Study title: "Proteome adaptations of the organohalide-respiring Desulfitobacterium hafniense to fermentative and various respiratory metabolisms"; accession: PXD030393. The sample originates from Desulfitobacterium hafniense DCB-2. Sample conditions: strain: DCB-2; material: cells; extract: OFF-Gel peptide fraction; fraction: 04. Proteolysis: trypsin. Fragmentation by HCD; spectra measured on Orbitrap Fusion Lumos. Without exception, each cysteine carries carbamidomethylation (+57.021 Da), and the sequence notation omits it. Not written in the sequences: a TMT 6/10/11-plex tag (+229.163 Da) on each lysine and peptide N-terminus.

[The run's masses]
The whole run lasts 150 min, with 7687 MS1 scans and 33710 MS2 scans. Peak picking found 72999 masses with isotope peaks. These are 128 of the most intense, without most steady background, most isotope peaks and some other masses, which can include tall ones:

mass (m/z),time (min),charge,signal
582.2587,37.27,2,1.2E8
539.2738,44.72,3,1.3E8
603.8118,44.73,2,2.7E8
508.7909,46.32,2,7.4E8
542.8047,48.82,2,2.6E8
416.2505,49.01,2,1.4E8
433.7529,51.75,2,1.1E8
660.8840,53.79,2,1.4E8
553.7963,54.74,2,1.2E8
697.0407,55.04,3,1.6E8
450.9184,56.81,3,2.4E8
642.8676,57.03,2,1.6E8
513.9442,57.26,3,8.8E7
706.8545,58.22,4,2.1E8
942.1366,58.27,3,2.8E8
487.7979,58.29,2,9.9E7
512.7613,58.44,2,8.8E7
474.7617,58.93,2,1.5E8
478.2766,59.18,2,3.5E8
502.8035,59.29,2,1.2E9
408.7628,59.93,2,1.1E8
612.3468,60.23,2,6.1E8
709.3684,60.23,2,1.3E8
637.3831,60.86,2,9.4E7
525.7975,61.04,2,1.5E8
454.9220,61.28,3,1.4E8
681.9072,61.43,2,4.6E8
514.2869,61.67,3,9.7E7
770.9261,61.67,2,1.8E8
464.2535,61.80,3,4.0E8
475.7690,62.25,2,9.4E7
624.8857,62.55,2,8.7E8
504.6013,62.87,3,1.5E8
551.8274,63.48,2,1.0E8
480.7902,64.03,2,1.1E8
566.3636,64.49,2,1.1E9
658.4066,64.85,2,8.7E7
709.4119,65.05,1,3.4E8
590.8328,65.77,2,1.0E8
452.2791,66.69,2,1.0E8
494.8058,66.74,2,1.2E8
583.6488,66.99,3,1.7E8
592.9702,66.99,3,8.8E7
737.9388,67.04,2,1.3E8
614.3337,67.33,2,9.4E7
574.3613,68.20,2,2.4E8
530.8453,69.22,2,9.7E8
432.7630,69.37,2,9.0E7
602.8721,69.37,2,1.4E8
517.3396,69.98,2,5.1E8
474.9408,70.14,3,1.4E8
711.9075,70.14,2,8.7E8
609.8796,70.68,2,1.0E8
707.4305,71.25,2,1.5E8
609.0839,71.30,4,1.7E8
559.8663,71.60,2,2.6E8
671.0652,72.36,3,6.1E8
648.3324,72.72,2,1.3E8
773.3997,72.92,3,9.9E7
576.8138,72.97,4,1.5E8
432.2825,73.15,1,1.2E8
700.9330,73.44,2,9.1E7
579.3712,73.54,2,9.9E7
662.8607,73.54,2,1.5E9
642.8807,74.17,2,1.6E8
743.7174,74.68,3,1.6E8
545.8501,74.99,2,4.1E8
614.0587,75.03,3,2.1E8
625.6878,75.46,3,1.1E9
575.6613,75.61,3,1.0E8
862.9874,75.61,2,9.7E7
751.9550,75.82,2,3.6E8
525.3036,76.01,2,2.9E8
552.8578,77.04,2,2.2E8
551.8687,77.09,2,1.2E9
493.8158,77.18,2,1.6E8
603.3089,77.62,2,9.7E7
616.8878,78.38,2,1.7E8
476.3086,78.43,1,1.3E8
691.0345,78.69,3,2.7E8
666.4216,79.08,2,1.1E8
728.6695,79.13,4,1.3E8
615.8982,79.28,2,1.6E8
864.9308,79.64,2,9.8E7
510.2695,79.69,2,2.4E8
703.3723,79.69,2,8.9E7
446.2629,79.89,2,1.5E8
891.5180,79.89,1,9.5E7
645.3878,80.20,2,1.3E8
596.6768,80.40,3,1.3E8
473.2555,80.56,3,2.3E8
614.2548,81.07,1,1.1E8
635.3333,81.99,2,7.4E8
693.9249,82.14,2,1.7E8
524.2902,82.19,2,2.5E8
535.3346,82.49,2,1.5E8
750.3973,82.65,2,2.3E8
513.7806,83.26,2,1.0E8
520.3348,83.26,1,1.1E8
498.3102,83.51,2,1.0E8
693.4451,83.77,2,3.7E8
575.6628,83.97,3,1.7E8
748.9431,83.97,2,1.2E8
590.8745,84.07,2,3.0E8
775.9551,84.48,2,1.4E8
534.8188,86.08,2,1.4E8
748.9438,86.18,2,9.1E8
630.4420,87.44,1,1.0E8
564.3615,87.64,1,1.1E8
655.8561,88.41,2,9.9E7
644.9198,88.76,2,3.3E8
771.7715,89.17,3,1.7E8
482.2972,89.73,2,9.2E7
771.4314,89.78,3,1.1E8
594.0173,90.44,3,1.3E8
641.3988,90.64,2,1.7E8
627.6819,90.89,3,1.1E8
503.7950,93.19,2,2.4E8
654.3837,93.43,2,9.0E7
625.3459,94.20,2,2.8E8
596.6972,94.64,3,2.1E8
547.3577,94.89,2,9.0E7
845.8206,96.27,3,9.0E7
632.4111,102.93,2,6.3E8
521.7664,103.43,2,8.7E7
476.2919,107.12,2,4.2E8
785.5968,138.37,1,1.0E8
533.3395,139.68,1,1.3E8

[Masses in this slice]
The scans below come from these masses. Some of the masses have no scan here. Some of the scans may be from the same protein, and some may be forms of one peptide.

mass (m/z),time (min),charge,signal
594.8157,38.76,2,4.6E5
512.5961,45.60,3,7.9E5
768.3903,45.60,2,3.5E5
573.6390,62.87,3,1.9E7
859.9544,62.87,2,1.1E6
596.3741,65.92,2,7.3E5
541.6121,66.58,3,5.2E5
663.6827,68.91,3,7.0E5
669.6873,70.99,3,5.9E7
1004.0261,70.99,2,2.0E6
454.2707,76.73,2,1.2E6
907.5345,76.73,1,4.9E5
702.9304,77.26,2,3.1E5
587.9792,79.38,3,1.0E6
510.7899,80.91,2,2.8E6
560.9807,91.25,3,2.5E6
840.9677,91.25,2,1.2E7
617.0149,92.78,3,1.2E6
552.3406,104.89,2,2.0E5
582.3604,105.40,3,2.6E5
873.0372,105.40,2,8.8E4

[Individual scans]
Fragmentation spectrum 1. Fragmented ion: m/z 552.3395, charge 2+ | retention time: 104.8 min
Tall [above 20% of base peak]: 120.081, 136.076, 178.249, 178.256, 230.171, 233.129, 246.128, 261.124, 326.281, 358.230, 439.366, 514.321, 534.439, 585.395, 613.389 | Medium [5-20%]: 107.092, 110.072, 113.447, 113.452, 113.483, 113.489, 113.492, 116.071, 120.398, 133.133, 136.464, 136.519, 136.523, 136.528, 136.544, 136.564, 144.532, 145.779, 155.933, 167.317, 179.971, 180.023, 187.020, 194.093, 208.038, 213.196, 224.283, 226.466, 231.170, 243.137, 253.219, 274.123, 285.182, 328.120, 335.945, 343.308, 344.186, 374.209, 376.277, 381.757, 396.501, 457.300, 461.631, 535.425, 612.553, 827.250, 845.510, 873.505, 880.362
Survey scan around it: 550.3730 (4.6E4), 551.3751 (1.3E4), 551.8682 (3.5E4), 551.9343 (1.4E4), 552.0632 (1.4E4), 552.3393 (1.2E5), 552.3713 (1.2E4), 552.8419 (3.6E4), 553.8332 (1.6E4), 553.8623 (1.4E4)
Fragment annotation: {"y2 +IV": 231.170, "b1 +Q": 358.230, "b2 +V": 457.300, "b3 +G": 514.321, "b4 +V": 613.389, "b6 +PY": 873.505, "a4": 585.395, "a6": 845.510, "PYI internal": 374.209, "imm. Y": 136.076, "tag ion": 230.171}
What it could be:
1. QVGVPYIV, probability 95%
From: Elongation factor Tu (tuf, B8G1W4)

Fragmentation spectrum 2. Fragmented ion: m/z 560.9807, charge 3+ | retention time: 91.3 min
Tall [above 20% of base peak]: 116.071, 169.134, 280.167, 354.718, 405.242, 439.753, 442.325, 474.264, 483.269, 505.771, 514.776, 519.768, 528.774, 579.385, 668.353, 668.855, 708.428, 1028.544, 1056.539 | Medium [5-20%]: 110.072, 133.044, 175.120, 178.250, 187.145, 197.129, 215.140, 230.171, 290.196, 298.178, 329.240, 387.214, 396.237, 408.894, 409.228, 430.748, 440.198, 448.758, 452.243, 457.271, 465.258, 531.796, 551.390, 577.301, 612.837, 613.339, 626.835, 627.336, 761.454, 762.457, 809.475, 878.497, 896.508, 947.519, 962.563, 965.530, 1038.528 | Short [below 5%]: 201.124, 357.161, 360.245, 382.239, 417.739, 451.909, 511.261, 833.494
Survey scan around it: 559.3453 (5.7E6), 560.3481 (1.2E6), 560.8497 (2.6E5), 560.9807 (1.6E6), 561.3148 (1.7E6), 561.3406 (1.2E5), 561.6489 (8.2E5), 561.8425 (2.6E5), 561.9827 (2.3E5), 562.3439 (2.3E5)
Fragment annotation: {"y1 +P": 116.071, "y2 +V": 215.140, "b1 +V": 329.240, "b2 +L": 442.325, "b3 +H": 579.385, "b3^2+": 290.196, "b4 +E": 708.428, "b4^2+": 354.718, "b5 +T": 809.475, "b5^2+": 405.242, "b6 +S": 896.508, "b6^2+": 448.758, "b7 +C": 1056.539, "b7^2+": 528.774, "b8^2+ +P": 577.301, "b9^2+ +V": 626.835, "y2-18": 197.129, "b5-18^2+": 396.237, "b6-18": 878.497, "b6-18^2+": 439.753, "b7-18": 1038.528, "b7-18^2+": 519.768, "b10-18^2+": 668.353, "a3": 551.390, "a7": 1028.544, "VT internal": 201.124, "PVT-18 internal": 280.167, "PVT internal": 298.178, "CPV internal": 357.161, "imm. H": 110.072, "imm. C(cam)": 133.044, "tag ion": 230.171, "b9^2+ isotope": 627.336}
What it could be:
1. VLHETSCPVTIVP, probability 99%
From: UspA domain protein (Dhaf_0870, B8FX47)

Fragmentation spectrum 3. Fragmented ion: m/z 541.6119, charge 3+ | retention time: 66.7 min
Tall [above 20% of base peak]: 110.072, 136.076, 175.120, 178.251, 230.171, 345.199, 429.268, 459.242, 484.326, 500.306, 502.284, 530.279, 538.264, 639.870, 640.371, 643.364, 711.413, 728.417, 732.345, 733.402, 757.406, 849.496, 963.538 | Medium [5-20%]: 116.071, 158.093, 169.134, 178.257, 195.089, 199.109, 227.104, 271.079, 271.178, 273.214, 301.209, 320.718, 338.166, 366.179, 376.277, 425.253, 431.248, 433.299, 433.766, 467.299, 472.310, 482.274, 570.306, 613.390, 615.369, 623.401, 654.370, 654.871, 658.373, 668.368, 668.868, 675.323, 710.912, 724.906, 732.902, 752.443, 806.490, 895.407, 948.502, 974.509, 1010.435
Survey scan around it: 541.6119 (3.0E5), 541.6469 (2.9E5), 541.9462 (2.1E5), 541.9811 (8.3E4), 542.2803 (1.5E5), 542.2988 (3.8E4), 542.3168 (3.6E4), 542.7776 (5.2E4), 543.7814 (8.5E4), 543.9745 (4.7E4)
Fragment annotation: {"y1 +R": 175.120, "y4 +SFE": 538.264, "y5 +H": 675.323, "y5^2+": 338.166, "y6 +G": 732.345, "y7 +Y": 895.407, "y8 +D": 1010.435, "b1 +A": 301.209, "b2 +Q": 429.268, "b3 +A": 500.306, "b4 +I": 613.390, "b5 +D": 728.417, "b7 +YG": 948.502, "y1-17": 158.093, "a1": 273.214, "a3": 472.310, "imm. H": 110.072, "imm. Y": 136.076, "tag ion": 230.171}
What it could be:
1. AQAIDYGHSFER, probability 99%
From: Endoribonuclease YbeY (ybeY, B8FUL3)
Probable second peptide in the scan: DNALNPERPVLR, 3+, precursor 541.65. Ions: b2 459.242, y4 484.326, b3 530.279, b4 643.364, b5 757.406

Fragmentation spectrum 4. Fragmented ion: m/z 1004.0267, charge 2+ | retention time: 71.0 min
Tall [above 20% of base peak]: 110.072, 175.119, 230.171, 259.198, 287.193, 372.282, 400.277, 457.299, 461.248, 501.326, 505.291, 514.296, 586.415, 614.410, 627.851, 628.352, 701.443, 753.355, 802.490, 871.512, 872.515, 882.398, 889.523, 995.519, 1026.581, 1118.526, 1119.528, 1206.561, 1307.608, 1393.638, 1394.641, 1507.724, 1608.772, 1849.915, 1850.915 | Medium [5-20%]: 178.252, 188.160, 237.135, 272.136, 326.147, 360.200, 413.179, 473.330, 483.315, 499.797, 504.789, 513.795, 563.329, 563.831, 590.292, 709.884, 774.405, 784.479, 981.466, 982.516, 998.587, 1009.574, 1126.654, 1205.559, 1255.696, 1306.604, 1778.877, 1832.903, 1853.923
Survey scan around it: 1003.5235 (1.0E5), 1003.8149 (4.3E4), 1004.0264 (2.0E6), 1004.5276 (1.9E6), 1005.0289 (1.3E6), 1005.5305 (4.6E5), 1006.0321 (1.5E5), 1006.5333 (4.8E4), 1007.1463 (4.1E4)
Fragment annotation: {"y1 +R": 175.119, "y3 +AN": 360.200, "y4 +T": 461.248, "y5 +E": 590.292, "y6 +Y": 753.355, "y7 +E": 882.398, "y8 +V": 981.466, "y9 +H": 1118.526, "y10 +S": 1205.559, "y11 +T": 1306.604, "y12 +S": 1393.638, "b1 +G": 287.193, "b2 +I": 400.277, "b3 +T": 501.326, "b4 +I": 614.410, "b5 +S": 701.443, "b6 +T": 802.490, "b7 +S": 889.523, "b8 +H": 1026.581, "b8^2+": 513.795, "b9^2+ +V": 563.329, "b10^2+ +E": 627.851, "y2-17": 272.136, "b3-18": 483.315, "b6-18": 784.479, "b7-18": 871.512, "b8-18^2+": 504.789, "a1": 259.198, "a2": 372.282, "a3": 473.330, "a4": 586.415, "a8": 998.587, "precursor-17^2+": 995.519, "HV internal": 237.135, "TSH internal": 326.147, "STSH internal": 413.179, "imm. H": 110.072, "tag ion": 230.171, "b7-18 isotope": 872.515, "y9 isotope": 1119.528}
What it could be:
1. GITISTSHVEYETANR, probability 99%
From: Elongation factor Tu (tuf, B8G1W4)

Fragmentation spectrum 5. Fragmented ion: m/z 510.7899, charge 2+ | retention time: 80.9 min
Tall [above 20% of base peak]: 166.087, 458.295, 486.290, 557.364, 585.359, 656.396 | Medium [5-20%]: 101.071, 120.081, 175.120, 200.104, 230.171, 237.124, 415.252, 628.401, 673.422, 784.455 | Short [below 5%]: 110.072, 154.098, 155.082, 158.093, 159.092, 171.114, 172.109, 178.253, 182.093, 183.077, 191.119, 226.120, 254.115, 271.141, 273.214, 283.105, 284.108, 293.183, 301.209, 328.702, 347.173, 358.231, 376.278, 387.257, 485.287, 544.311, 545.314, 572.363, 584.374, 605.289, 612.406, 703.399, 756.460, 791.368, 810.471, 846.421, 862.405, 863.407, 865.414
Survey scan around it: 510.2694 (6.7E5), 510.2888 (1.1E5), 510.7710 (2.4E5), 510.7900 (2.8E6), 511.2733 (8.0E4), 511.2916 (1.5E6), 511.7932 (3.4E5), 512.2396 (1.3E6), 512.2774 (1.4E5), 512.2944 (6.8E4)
Fragment annotation: {"y1 +F": 166.087, "y2 +A": 237.124, "b1 +A": 301.209, "b2 +G": 358.231, "b3 +G": 415.252, "b4 +A": 486.290, "b5 +V": 585.359, "b6 +A": 656.396, "b7 +Q": 784.455, "y3-18": 347.173, "a1": 273.214, "a3": 387.257, "a4": 458.295, "a5": 557.364, "a6": 628.401, "a7": 756.460, "AV internal": 171.114, "AQ-28 internal": 172.109, "AQ internal": 200.104, "AQA internal": 271.141, "imm. Q": 101.071, "imm. F": 120.081, "tag ion": 230.171}
What it could be:
1. AGGAVAQAF, probability 99%
From: Elongation factor Tu (tuf, B8G1W4)

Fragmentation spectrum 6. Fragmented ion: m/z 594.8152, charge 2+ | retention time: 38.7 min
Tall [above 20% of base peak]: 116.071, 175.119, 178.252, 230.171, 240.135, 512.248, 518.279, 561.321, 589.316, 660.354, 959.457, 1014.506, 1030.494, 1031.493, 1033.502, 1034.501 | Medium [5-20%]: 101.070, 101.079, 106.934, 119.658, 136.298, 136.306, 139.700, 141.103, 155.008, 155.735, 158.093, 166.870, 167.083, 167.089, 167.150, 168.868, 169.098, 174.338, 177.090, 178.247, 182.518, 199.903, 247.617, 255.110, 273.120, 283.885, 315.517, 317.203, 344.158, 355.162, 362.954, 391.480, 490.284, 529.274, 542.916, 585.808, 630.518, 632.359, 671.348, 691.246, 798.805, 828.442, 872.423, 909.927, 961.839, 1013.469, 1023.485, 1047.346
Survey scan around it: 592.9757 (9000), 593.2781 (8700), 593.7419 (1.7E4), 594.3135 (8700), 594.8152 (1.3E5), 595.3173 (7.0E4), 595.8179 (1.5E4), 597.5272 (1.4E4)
Fragment annotation: {"y1 +R": 175.119, "y5": 529.274, "y7 +AA": 671.348, "y10 +GGS": 872.423, "b1 +S": 317.203, "b4 +GGS": 518.279, "b5 +A": 589.316, "b6 +A": 660.354, "b8 +PA": 828.442, "b10 +AD": 1014.506, "y1-17": 158.093, "y2-17": 273.120, "y3-17": 344.158, "y5-17": 512.248, "a4": 490.284, "a5": 561.321, "a6": 632.359, "precursor-18^2+": 585.808, "AAP internal": 240.135, "PAAD internal": 355.162, "tag ion": 230.171}
What it could be:
1. SGGSAAPAADR, probability 99%
From: Rhodanese domain protein (Dhaf_3866, B8FS94)

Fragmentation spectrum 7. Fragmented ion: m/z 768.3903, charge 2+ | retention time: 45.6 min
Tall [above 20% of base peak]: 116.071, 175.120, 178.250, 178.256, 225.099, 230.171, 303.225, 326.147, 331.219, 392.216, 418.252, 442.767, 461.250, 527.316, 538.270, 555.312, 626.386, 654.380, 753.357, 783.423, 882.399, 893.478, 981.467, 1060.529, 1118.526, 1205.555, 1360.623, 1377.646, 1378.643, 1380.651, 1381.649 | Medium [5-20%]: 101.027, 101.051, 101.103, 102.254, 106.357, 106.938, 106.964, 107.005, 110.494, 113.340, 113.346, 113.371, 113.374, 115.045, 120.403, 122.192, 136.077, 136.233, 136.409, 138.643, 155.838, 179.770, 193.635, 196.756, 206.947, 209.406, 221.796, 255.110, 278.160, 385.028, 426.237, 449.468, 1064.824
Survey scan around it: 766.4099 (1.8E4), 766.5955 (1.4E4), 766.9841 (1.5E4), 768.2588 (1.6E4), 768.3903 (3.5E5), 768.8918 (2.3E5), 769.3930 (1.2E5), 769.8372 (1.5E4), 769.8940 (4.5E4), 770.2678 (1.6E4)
Relative to scan 4, this peptide measures about 471.27 Da lighter. The peaks in common include that scan's y1, y4, y6, y7, y8, y9 and y10. Moved by the same mass, divided by the ion's charge: that scan's b6 to 331.219 (b1 here), b7 to 418.252 (b2 here), b8 to 555.312 (b3 here), b10^2+ to 392.216 (b5^2+ here).
Fragment annotation: {"y1 +R": 175.120, "y4 +TAN": 461.250, "y6 +YE": 753.357, "y7 +E": 882.399, "y8 +V": 981.467, "y9 +H": 1118.526, "y10 +S": 1205.555, "b1 +T": 331.219, "b2 +S": 418.252, "b3 +H": 555.312, "b4 +V": 654.380, "b5 +E": 783.423, "b5^2+": 392.216, "b7^2+ +YE": 538.270, "a1": 303.225, "a3": 527.316, "a4": 626.386, "imm. Y": 136.077, "tag ion": 230.171}
What it could be:
1. TSHVEYETANR, probability 99%
From: Elongation factor Tu (tuf, B8G1W4)

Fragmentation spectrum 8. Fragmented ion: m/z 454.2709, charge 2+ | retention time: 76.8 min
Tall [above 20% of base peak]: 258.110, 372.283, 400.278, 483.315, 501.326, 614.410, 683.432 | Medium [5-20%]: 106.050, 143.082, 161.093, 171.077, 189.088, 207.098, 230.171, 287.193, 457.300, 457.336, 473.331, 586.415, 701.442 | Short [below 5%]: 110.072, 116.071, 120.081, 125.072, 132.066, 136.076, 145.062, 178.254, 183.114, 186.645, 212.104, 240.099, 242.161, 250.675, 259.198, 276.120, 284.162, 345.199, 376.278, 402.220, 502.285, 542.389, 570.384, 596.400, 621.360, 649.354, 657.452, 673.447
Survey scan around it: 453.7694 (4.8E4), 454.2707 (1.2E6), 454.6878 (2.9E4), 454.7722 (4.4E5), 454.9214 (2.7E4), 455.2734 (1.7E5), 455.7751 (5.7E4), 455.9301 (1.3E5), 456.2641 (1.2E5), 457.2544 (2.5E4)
Relative to scan 4, this peptide measures about 1099.51 Da lighter. The peaks in common include that scan's b1, b2, b3, b4 and b5. Shifted by that mass: scan 4's y10 to 106.050 (y1 here), y11 to 207.098 (y2 here).
Fragment annotation: {"y1 +S": 106.050, "y2 +T": 207.098, "b1 +G": 287.193, "b2 +I": 400.278, "b3 +T": 501.326, "b4 +I": 614.410, "b5 +S": 701.442, "y2-18": 189.088, "y3-18": 276.120, "b3-18": 483.315, "b4-18": 596.400, "b5-18": 683.432, "a1": 259.198, "a2": 372.283, "a3": 473.331, "a4": 586.415, "a5": 673.447, "tag ion": 230.171}
What it could be:
1. GITISTS, probability 99%
From: Elongation factor Tu (tuf, B8G1W4)

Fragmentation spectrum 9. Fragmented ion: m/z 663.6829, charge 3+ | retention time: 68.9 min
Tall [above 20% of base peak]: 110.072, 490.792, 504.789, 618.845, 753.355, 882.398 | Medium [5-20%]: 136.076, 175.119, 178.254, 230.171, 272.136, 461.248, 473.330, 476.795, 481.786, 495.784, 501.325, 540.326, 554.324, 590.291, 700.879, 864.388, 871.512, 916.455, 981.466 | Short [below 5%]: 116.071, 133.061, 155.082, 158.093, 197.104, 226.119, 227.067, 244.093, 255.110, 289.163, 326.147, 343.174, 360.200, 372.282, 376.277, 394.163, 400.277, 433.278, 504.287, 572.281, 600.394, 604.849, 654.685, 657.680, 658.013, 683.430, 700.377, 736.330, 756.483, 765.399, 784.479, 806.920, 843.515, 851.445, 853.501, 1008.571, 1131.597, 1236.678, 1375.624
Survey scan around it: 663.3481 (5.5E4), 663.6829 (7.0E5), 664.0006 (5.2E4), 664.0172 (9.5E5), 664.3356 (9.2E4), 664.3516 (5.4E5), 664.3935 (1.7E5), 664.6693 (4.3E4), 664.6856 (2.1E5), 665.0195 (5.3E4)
Fragment annotation: {"y1 +R": 175.119, "y2 +N": 289.163, "y3 +A": 360.200, "y4 +T": 461.248, "y5 +E": 590.291, "y6 +Y": 753.355, "y7 +E": 882.398, "y8 +V": 981.466, "y12": 1375.624, "b2 +GI": 400.277, "b3 +T": 501.325, "b5 +IS(-h2o)": 683.430, "b6 +T": 784.479, "b7 +S": 871.512, "b8 +H": 1008.571, "b8^2+": 504.789, "b9^2+ +V": 554.324, "b10 +E": 1236.678, "b10^2+": 618.845, "b11^2+ +Y": 700.377, "y1-17": 158.093, "y2-17": 272.136, "y3-17": 343.174, "y5-18": 572.281, "y6-17": 736.330, "y7-18": 864.388, "b7-18": 853.501, "b8-18^2+": 495.784, "a2": 372.282, "a3": 473.330, "a6": 756.483, "a7": 843.515, "precursor-18^3+": 657.680, "TSH internal": 326.147, "YET internal": 394.163, "imm. H": 110.072, "imm. Y": 136.076, "tag ion": 230.171, "precursor-18^3+ isotope": 658.013, "b11^2+ isotope": 700.879}
What it could be:
1. GITIS(-h2o)TSHVEYETANR, probability 45%
2. GITIST(-h2o)SHVEYETANR, probability 20%
3. GITISTS(-h2o)HVEYETANR, probability 20%
From: Elongation factor Tu (tuf, B8G1W4)

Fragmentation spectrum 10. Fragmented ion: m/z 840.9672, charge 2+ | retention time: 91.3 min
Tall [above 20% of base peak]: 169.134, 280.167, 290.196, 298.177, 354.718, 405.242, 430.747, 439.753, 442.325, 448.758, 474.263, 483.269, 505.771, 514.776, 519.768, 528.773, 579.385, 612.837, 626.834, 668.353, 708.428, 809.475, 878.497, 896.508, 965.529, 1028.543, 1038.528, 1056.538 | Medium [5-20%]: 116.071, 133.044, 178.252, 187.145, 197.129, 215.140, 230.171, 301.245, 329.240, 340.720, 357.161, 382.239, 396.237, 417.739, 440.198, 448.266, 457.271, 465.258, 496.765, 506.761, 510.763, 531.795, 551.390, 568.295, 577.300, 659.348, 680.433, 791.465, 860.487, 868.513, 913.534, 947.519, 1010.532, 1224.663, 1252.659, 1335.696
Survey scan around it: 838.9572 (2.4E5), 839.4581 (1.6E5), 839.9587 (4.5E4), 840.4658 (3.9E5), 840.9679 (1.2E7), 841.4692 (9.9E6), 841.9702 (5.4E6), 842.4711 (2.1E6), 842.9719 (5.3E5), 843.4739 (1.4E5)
Same neutral mass as scan 2, in a different charge state and at about the same time. Shared peaks include that scan's b6, b6^2+, b7, b7^2+, b8^2+, b9^2+, y1 and y2.
Fragment annotation: {"y1 +P": 116.071, "y2 +V": 215.140, "b1 +V": 329.240, "b2 +L": 442.325, "b3 +H": 579.385, "b4 +E": 708.428, "b5 +T": 809.475, "b6 +S": 896.508, "b6^2+": 448.758, "b7 +C": 1056.538, "b7^2+": 528.773, "b8^2+ +P": 577.300, "b9 +V": 1252.659, "b9^2+": 626.834, "y2-18": 197.129, "b5-18": 791.465, "b6-18": 878.497, "b6-18^2+": 439.753, "b7-18": 1038.528, "b7-18^2+": 519.768, "b8-18^2+": 568.295, "b10-18": 1335.696, "b10-18^2+": 668.353, "a1": 301.245, "a3": 551.390, "a4": 680.433, "a6": 868.513, "a7": 1028.543, "a9": 1224.663, "PVT-18 internal": 280.167, "PVT internal": 298.177, "CPV internal": 357.161, "imm. C(cam)": 133.044, "tag ion": 230.171}
What it could be:
1. VLHETSCPVTIVP, probability 99%
From: UspA domain protein (Dhaf_0870, B8FX47)

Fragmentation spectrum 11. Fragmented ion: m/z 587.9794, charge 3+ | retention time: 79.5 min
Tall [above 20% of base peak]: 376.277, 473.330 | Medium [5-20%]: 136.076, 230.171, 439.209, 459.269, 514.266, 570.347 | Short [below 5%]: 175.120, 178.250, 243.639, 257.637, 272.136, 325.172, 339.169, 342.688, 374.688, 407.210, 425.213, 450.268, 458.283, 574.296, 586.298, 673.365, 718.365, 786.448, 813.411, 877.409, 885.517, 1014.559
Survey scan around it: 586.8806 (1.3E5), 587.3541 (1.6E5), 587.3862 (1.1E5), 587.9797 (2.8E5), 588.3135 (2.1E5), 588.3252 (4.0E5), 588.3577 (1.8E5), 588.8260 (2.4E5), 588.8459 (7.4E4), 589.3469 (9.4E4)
Fragment annotation: {"y1 +R": 175.120, "y4 +VAN": 459.269, "y5 +D": 574.296, "y6 +V": 673.365, "y7 +L": 786.448, "y8 +V": 885.517, "y9 +E": 1014.559, "b2 +M(ox)H": 514.266, "b2^2+": 257.637, "b3^2+ +Y": 339.169, "b4^2+ +A": 374.688, "b5 +E": 877.409, "b5^2+": 439.209, "y2-17": 272.136, "b2-64": 450.268, "b5-64": 813.411, "imm. Y": 136.076, "tag ion": 230.171}
What it could be:
1. M(ox)HYAEVLVDVANR, probability 99%
From: Replication restart protein PriA (priA, B8FS82)

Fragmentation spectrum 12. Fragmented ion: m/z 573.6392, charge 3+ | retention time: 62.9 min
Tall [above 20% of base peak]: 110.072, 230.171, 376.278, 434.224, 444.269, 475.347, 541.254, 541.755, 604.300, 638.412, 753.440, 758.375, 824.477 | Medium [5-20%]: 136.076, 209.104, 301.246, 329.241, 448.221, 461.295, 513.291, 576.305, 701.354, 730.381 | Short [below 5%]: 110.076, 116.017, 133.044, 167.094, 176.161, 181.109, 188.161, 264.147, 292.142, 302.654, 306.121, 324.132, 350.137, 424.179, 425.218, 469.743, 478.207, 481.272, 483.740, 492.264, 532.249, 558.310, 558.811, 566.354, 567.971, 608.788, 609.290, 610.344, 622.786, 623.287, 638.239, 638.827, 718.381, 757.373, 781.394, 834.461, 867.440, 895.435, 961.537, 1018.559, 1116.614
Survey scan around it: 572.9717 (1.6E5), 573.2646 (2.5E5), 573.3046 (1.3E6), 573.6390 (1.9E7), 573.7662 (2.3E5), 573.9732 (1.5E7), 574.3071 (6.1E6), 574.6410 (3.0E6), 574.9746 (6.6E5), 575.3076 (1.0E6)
Fragment annotation: {"y1 +K": 376.278, "y2 +V": 475.347, "y3 +Y": 638.412, "y4 +D": 753.440, "y5 +A": 824.477, "y6 +H": 961.537, "y6^2+": 481.272, "y7 +G": 1018.559, "y8^2+ +P": 558.310, "b1 +V": 329.241, "b2 +D": 444.269, "b3 +C": 604.300, "b4 +P": 701.354, "b5 +G": 758.375, "b6 +H": 895.435, "b6^2+": 448.221, "b7^2+ +A": 483.740, "b8^2+ +D": 541.254, "b9^2+ +Y": 622.786, "b8-18^2+": 532.249, "a1": 301.246, "a3": 576.305, "a5": 730.381, "a6": 867.440, "HA-28 internal": 181.109, "HA internal": 209.104, "PGH internal": 292.142, "HAD internal": 324.132, "ADY internal": 350.137, "PGHAD internal": 478.207, "imm. H": 110.072, "imm. C(cam)": 133.044, "imm. Y": 136.076, "tag ion": 230.171, "b8^2+ isotope": 541.755, "b9^2+ isotope": 623.287}
What it could be:
1. VDCPGHADYVK, probability 99%
From: Elongation factor Tu (tuf, B8G1W4)

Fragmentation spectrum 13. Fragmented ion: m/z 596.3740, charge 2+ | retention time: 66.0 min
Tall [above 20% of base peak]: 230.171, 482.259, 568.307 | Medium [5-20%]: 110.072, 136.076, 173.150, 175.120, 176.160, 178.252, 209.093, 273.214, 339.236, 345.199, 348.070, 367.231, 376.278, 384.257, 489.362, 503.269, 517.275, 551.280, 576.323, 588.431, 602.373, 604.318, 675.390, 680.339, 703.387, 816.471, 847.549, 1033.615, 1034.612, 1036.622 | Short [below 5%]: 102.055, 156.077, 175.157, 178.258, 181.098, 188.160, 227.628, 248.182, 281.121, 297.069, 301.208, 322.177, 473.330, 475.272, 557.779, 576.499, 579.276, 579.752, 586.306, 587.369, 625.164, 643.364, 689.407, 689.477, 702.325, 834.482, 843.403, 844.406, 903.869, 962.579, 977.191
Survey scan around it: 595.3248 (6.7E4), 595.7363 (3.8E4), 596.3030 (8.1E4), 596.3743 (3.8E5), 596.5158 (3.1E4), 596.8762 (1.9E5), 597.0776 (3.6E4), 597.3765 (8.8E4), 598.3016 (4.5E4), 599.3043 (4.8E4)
Fragment annotation: {"y1 +K": 376.278, "y2 +I": 489.362, "y3 +V": 588.431, "y4 +T": 689.477, "y6 +GT": 847.549, "b1 +D": 345.199, "b3 +GT": 503.269, "b4 +T": 604.318, "b5 +V": 703.387, "b6 +I": 816.471, "b4-18": 586.306, "a3": 475.272, "a4": 576.323, "a5": 675.390, "precursor-18^2+": 587.369, "tag ion": 230.171}
What it could be:
1. DGTTVIK, probability 95%
From: LPXTG-motif cell wall anchor domain protein (Dhaf_4303, B8FUN8)

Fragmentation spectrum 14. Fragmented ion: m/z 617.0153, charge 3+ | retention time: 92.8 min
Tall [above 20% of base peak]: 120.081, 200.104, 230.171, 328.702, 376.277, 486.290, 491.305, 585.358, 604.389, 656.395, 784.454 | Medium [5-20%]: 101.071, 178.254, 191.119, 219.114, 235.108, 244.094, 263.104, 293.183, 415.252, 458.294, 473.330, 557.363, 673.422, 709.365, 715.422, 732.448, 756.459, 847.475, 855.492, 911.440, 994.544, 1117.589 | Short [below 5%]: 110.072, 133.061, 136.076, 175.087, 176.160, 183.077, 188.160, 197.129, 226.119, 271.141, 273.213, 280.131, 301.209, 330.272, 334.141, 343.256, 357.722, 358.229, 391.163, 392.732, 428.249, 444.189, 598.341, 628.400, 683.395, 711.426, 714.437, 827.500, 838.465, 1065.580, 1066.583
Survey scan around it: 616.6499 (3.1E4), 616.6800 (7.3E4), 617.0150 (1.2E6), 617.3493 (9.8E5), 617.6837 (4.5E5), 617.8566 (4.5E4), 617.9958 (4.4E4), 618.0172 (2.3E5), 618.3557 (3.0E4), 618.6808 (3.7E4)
Relative to scan 5, this peptide measures about 828.46 Da heavier. The peaks in common include that scan's b1, b2, b3, b4, b5, b6 and b7. Shifted by that mass: that scan's y1 to 994.544 (y6 here), y2 to 1065.580 (y7 here).
Fragment annotation: {"y1 +K": 376.277, "y2 +D": 491.305, "y3 +I": 604.389, "y4 +Q": 732.448, "y5 +D": 847.475, "y6 +F": 994.544, "y7 +A": 1065.580, "b1 +A": 301.209, "b2 +G": 358.229, "b3 +G": 415.252, "b4 +A": 486.290, "b5 +V": 585.358, "b6 +A": 656.395, "b7 +Q": 784.454, "b8 +A": 855.492, "b10 +FD": 1117.589, "y4-18": 714.437, "y4-17": 715.422, "y4-18^2+": 357.722, "b8-17": 838.465, "a1": 273.213, "a4": 458.294, "a5": 557.363, "a6": 628.400, "a7": 756.459, "a8": 827.500, "AF-28 internal": 191.119, "AQ internal": 200.104, "AF internal": 219.114, "FD-28 internal": 235.108, "DQ internal": 244.094, "FD internal": 263.104, "AQA internal": 271.141, "AFD internal": 334.141, "FDQ internal": 391.163, "imm. Q": 101.071, "imm. F": 120.081, "tag ion": 230.171}
What it could be:
1. AGGAVAQAFDQIDK, probability 99%
From: Elongation factor Tu (tuf, B8G1W4)

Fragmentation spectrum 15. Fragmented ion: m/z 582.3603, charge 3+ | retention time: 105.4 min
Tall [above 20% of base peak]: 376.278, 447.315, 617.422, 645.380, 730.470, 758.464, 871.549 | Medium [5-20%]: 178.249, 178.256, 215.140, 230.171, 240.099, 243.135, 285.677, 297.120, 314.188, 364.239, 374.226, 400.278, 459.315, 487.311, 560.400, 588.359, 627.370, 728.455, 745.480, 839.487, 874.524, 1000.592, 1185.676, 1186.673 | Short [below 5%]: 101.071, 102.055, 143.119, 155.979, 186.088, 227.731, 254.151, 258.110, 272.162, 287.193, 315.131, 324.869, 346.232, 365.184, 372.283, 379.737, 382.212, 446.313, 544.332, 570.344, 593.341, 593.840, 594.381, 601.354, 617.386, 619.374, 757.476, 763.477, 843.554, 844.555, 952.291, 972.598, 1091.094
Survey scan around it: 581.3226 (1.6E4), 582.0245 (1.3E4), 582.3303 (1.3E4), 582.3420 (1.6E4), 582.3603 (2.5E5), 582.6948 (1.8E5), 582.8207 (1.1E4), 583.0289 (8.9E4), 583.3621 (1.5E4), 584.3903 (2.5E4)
Fragment annotation: {"y1 +K": 376.278, "y2 +A": 447.315, "y3 +I": 560.400, "y4 +G": 617.422, "y5 +Q": 745.480, "y6 +E": 874.524, "b1 +G": 287.193, "b2 +S": 374.226, "b3 +L": 487.311, "b4 +T": 588.359, "b5 +G": 645.380, "b6 +L": 758.464, "b7 +L": 871.549, "b8 +E": 1000.592, "b10 +QG": 1185.676, "y5-17": 728.455, "b4-18": 570.344, "b5-18": 627.370, "a2": 346.232, "a3": 459.315, "a5": 617.386, "a6": 730.470, "a7": 843.554, "a8": 972.598, "QG internal": 186.088, "LT internal": 215.140, "EQ-18 internal": 240.099, "LE internal": 243.135, "LTG-18 internal": 254.151, "EQ internal": 258.110, "LTG internal": 272.162, "EQG-18 internal": 297.120, "EQG internal": 315.131, "imm. Q": 101.071, "imm. E": 102.055, "tag ion": 230.171, "a7 isotope": 844.555}
What it could be:
1. GSLTGLLEQGIAK, probability 99%
From: Endoribonuclease YbeY (ybeY, B8FUL3)

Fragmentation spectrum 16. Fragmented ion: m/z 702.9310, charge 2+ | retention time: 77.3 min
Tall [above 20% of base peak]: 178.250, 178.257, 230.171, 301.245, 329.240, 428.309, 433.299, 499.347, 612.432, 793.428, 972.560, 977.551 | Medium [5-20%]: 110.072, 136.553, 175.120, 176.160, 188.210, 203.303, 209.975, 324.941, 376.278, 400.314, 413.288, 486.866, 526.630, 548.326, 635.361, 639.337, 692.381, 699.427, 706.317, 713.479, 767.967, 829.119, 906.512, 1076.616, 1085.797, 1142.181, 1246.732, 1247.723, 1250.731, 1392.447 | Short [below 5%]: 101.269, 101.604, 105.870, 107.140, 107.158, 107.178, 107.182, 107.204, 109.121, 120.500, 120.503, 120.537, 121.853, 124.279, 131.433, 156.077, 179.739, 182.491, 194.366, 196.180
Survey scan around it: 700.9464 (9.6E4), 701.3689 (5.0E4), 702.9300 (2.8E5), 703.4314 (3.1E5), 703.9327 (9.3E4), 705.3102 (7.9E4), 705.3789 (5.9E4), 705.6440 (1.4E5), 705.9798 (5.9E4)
Fragment annotation: {"y1 +K": 376.278, "y2 +G": 433.299, "y3 +N(deam)": 548.326, "y4 +S": 635.361, "y5 +G": 692.381, "y6 +T": 793.428, "y7 +I": 906.512, "y8 +A": 977.551, "y9 +V": 1076.616, "b1 +V": 329.240, "b2 +V": 428.309, "b3 +A": 499.347, "b4 +I": 612.432, "b5 +T": 713.479, "b8 +GSN(deam)": 972.560, "a1": 301.245, "a2": 400.314, "tag ion": 230.171}
What it could be:
1. VVAITGSN(deam)GK, probability 99%
From: UDP-N-acetylmuramoyl-tripeptide--D-alanyl-D-alanine ligase (murF, B8FT60)

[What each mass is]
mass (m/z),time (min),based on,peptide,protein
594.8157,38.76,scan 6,SGGSAAPAADR,Rhodanese domain protein (B8FS94)
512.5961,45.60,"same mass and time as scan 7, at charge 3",TSHVEYETANR,tuf
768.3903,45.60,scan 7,TSHVEYETANR,tuf
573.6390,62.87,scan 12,VDCPGHADYVK,tuf
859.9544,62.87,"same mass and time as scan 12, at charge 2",VDCPGHADYVK,tuf
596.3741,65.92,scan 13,DGTTVIK,LPXTG-motif cell wall anchor domain protein (B8FUN8)
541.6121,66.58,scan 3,AQAIDYGHSFER,ybeY
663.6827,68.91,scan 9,GITIS(-h2o)TSHVEYETANR (site uncertain),tuf
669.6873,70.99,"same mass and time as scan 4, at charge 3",GITISTSHVEYETANR,tuf
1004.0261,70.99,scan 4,GITISTSHVEYETANR,tuf
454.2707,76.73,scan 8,GITISTS,tuf
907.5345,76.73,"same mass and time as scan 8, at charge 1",GITISTS,tuf
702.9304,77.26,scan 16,VVAITGSN(deam)GK,murF
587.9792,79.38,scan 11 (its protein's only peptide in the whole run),M(ox)HYAEVLVDVANR,priA (rests on one peptide)
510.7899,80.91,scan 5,AGGAVAQAF,tuf
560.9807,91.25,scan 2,VLHETSCPVTIVP,UspA domain protein (B8FX47)
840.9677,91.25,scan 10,VLHETSCPVTIVP,UspA domain protein (B8FX47)
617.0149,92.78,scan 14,AGGAVAQAFDQIDK,tuf
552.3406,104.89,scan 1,QVGVPYIV,tuf
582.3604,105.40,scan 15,GSLTGLLEQGIAK,ybeY
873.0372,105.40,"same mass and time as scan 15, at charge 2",GSLTGLLEQGIAK,ybeY

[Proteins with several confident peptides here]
- Scans 1, 4, 5, 7, 8, 9, 12 and 14: 7 peptides of Elongation factor Tu (tuf, B8G1W4). These scans cover residues 39-52, 60-75, 80-90 and 125-132 of its 400 residues.
- Scans 3 and 15: 2 peptides of Endoribonuclease YbeY (ybeY, B8FUL3). These scans cover residues 18-30 and 104-115 of its 157 residues.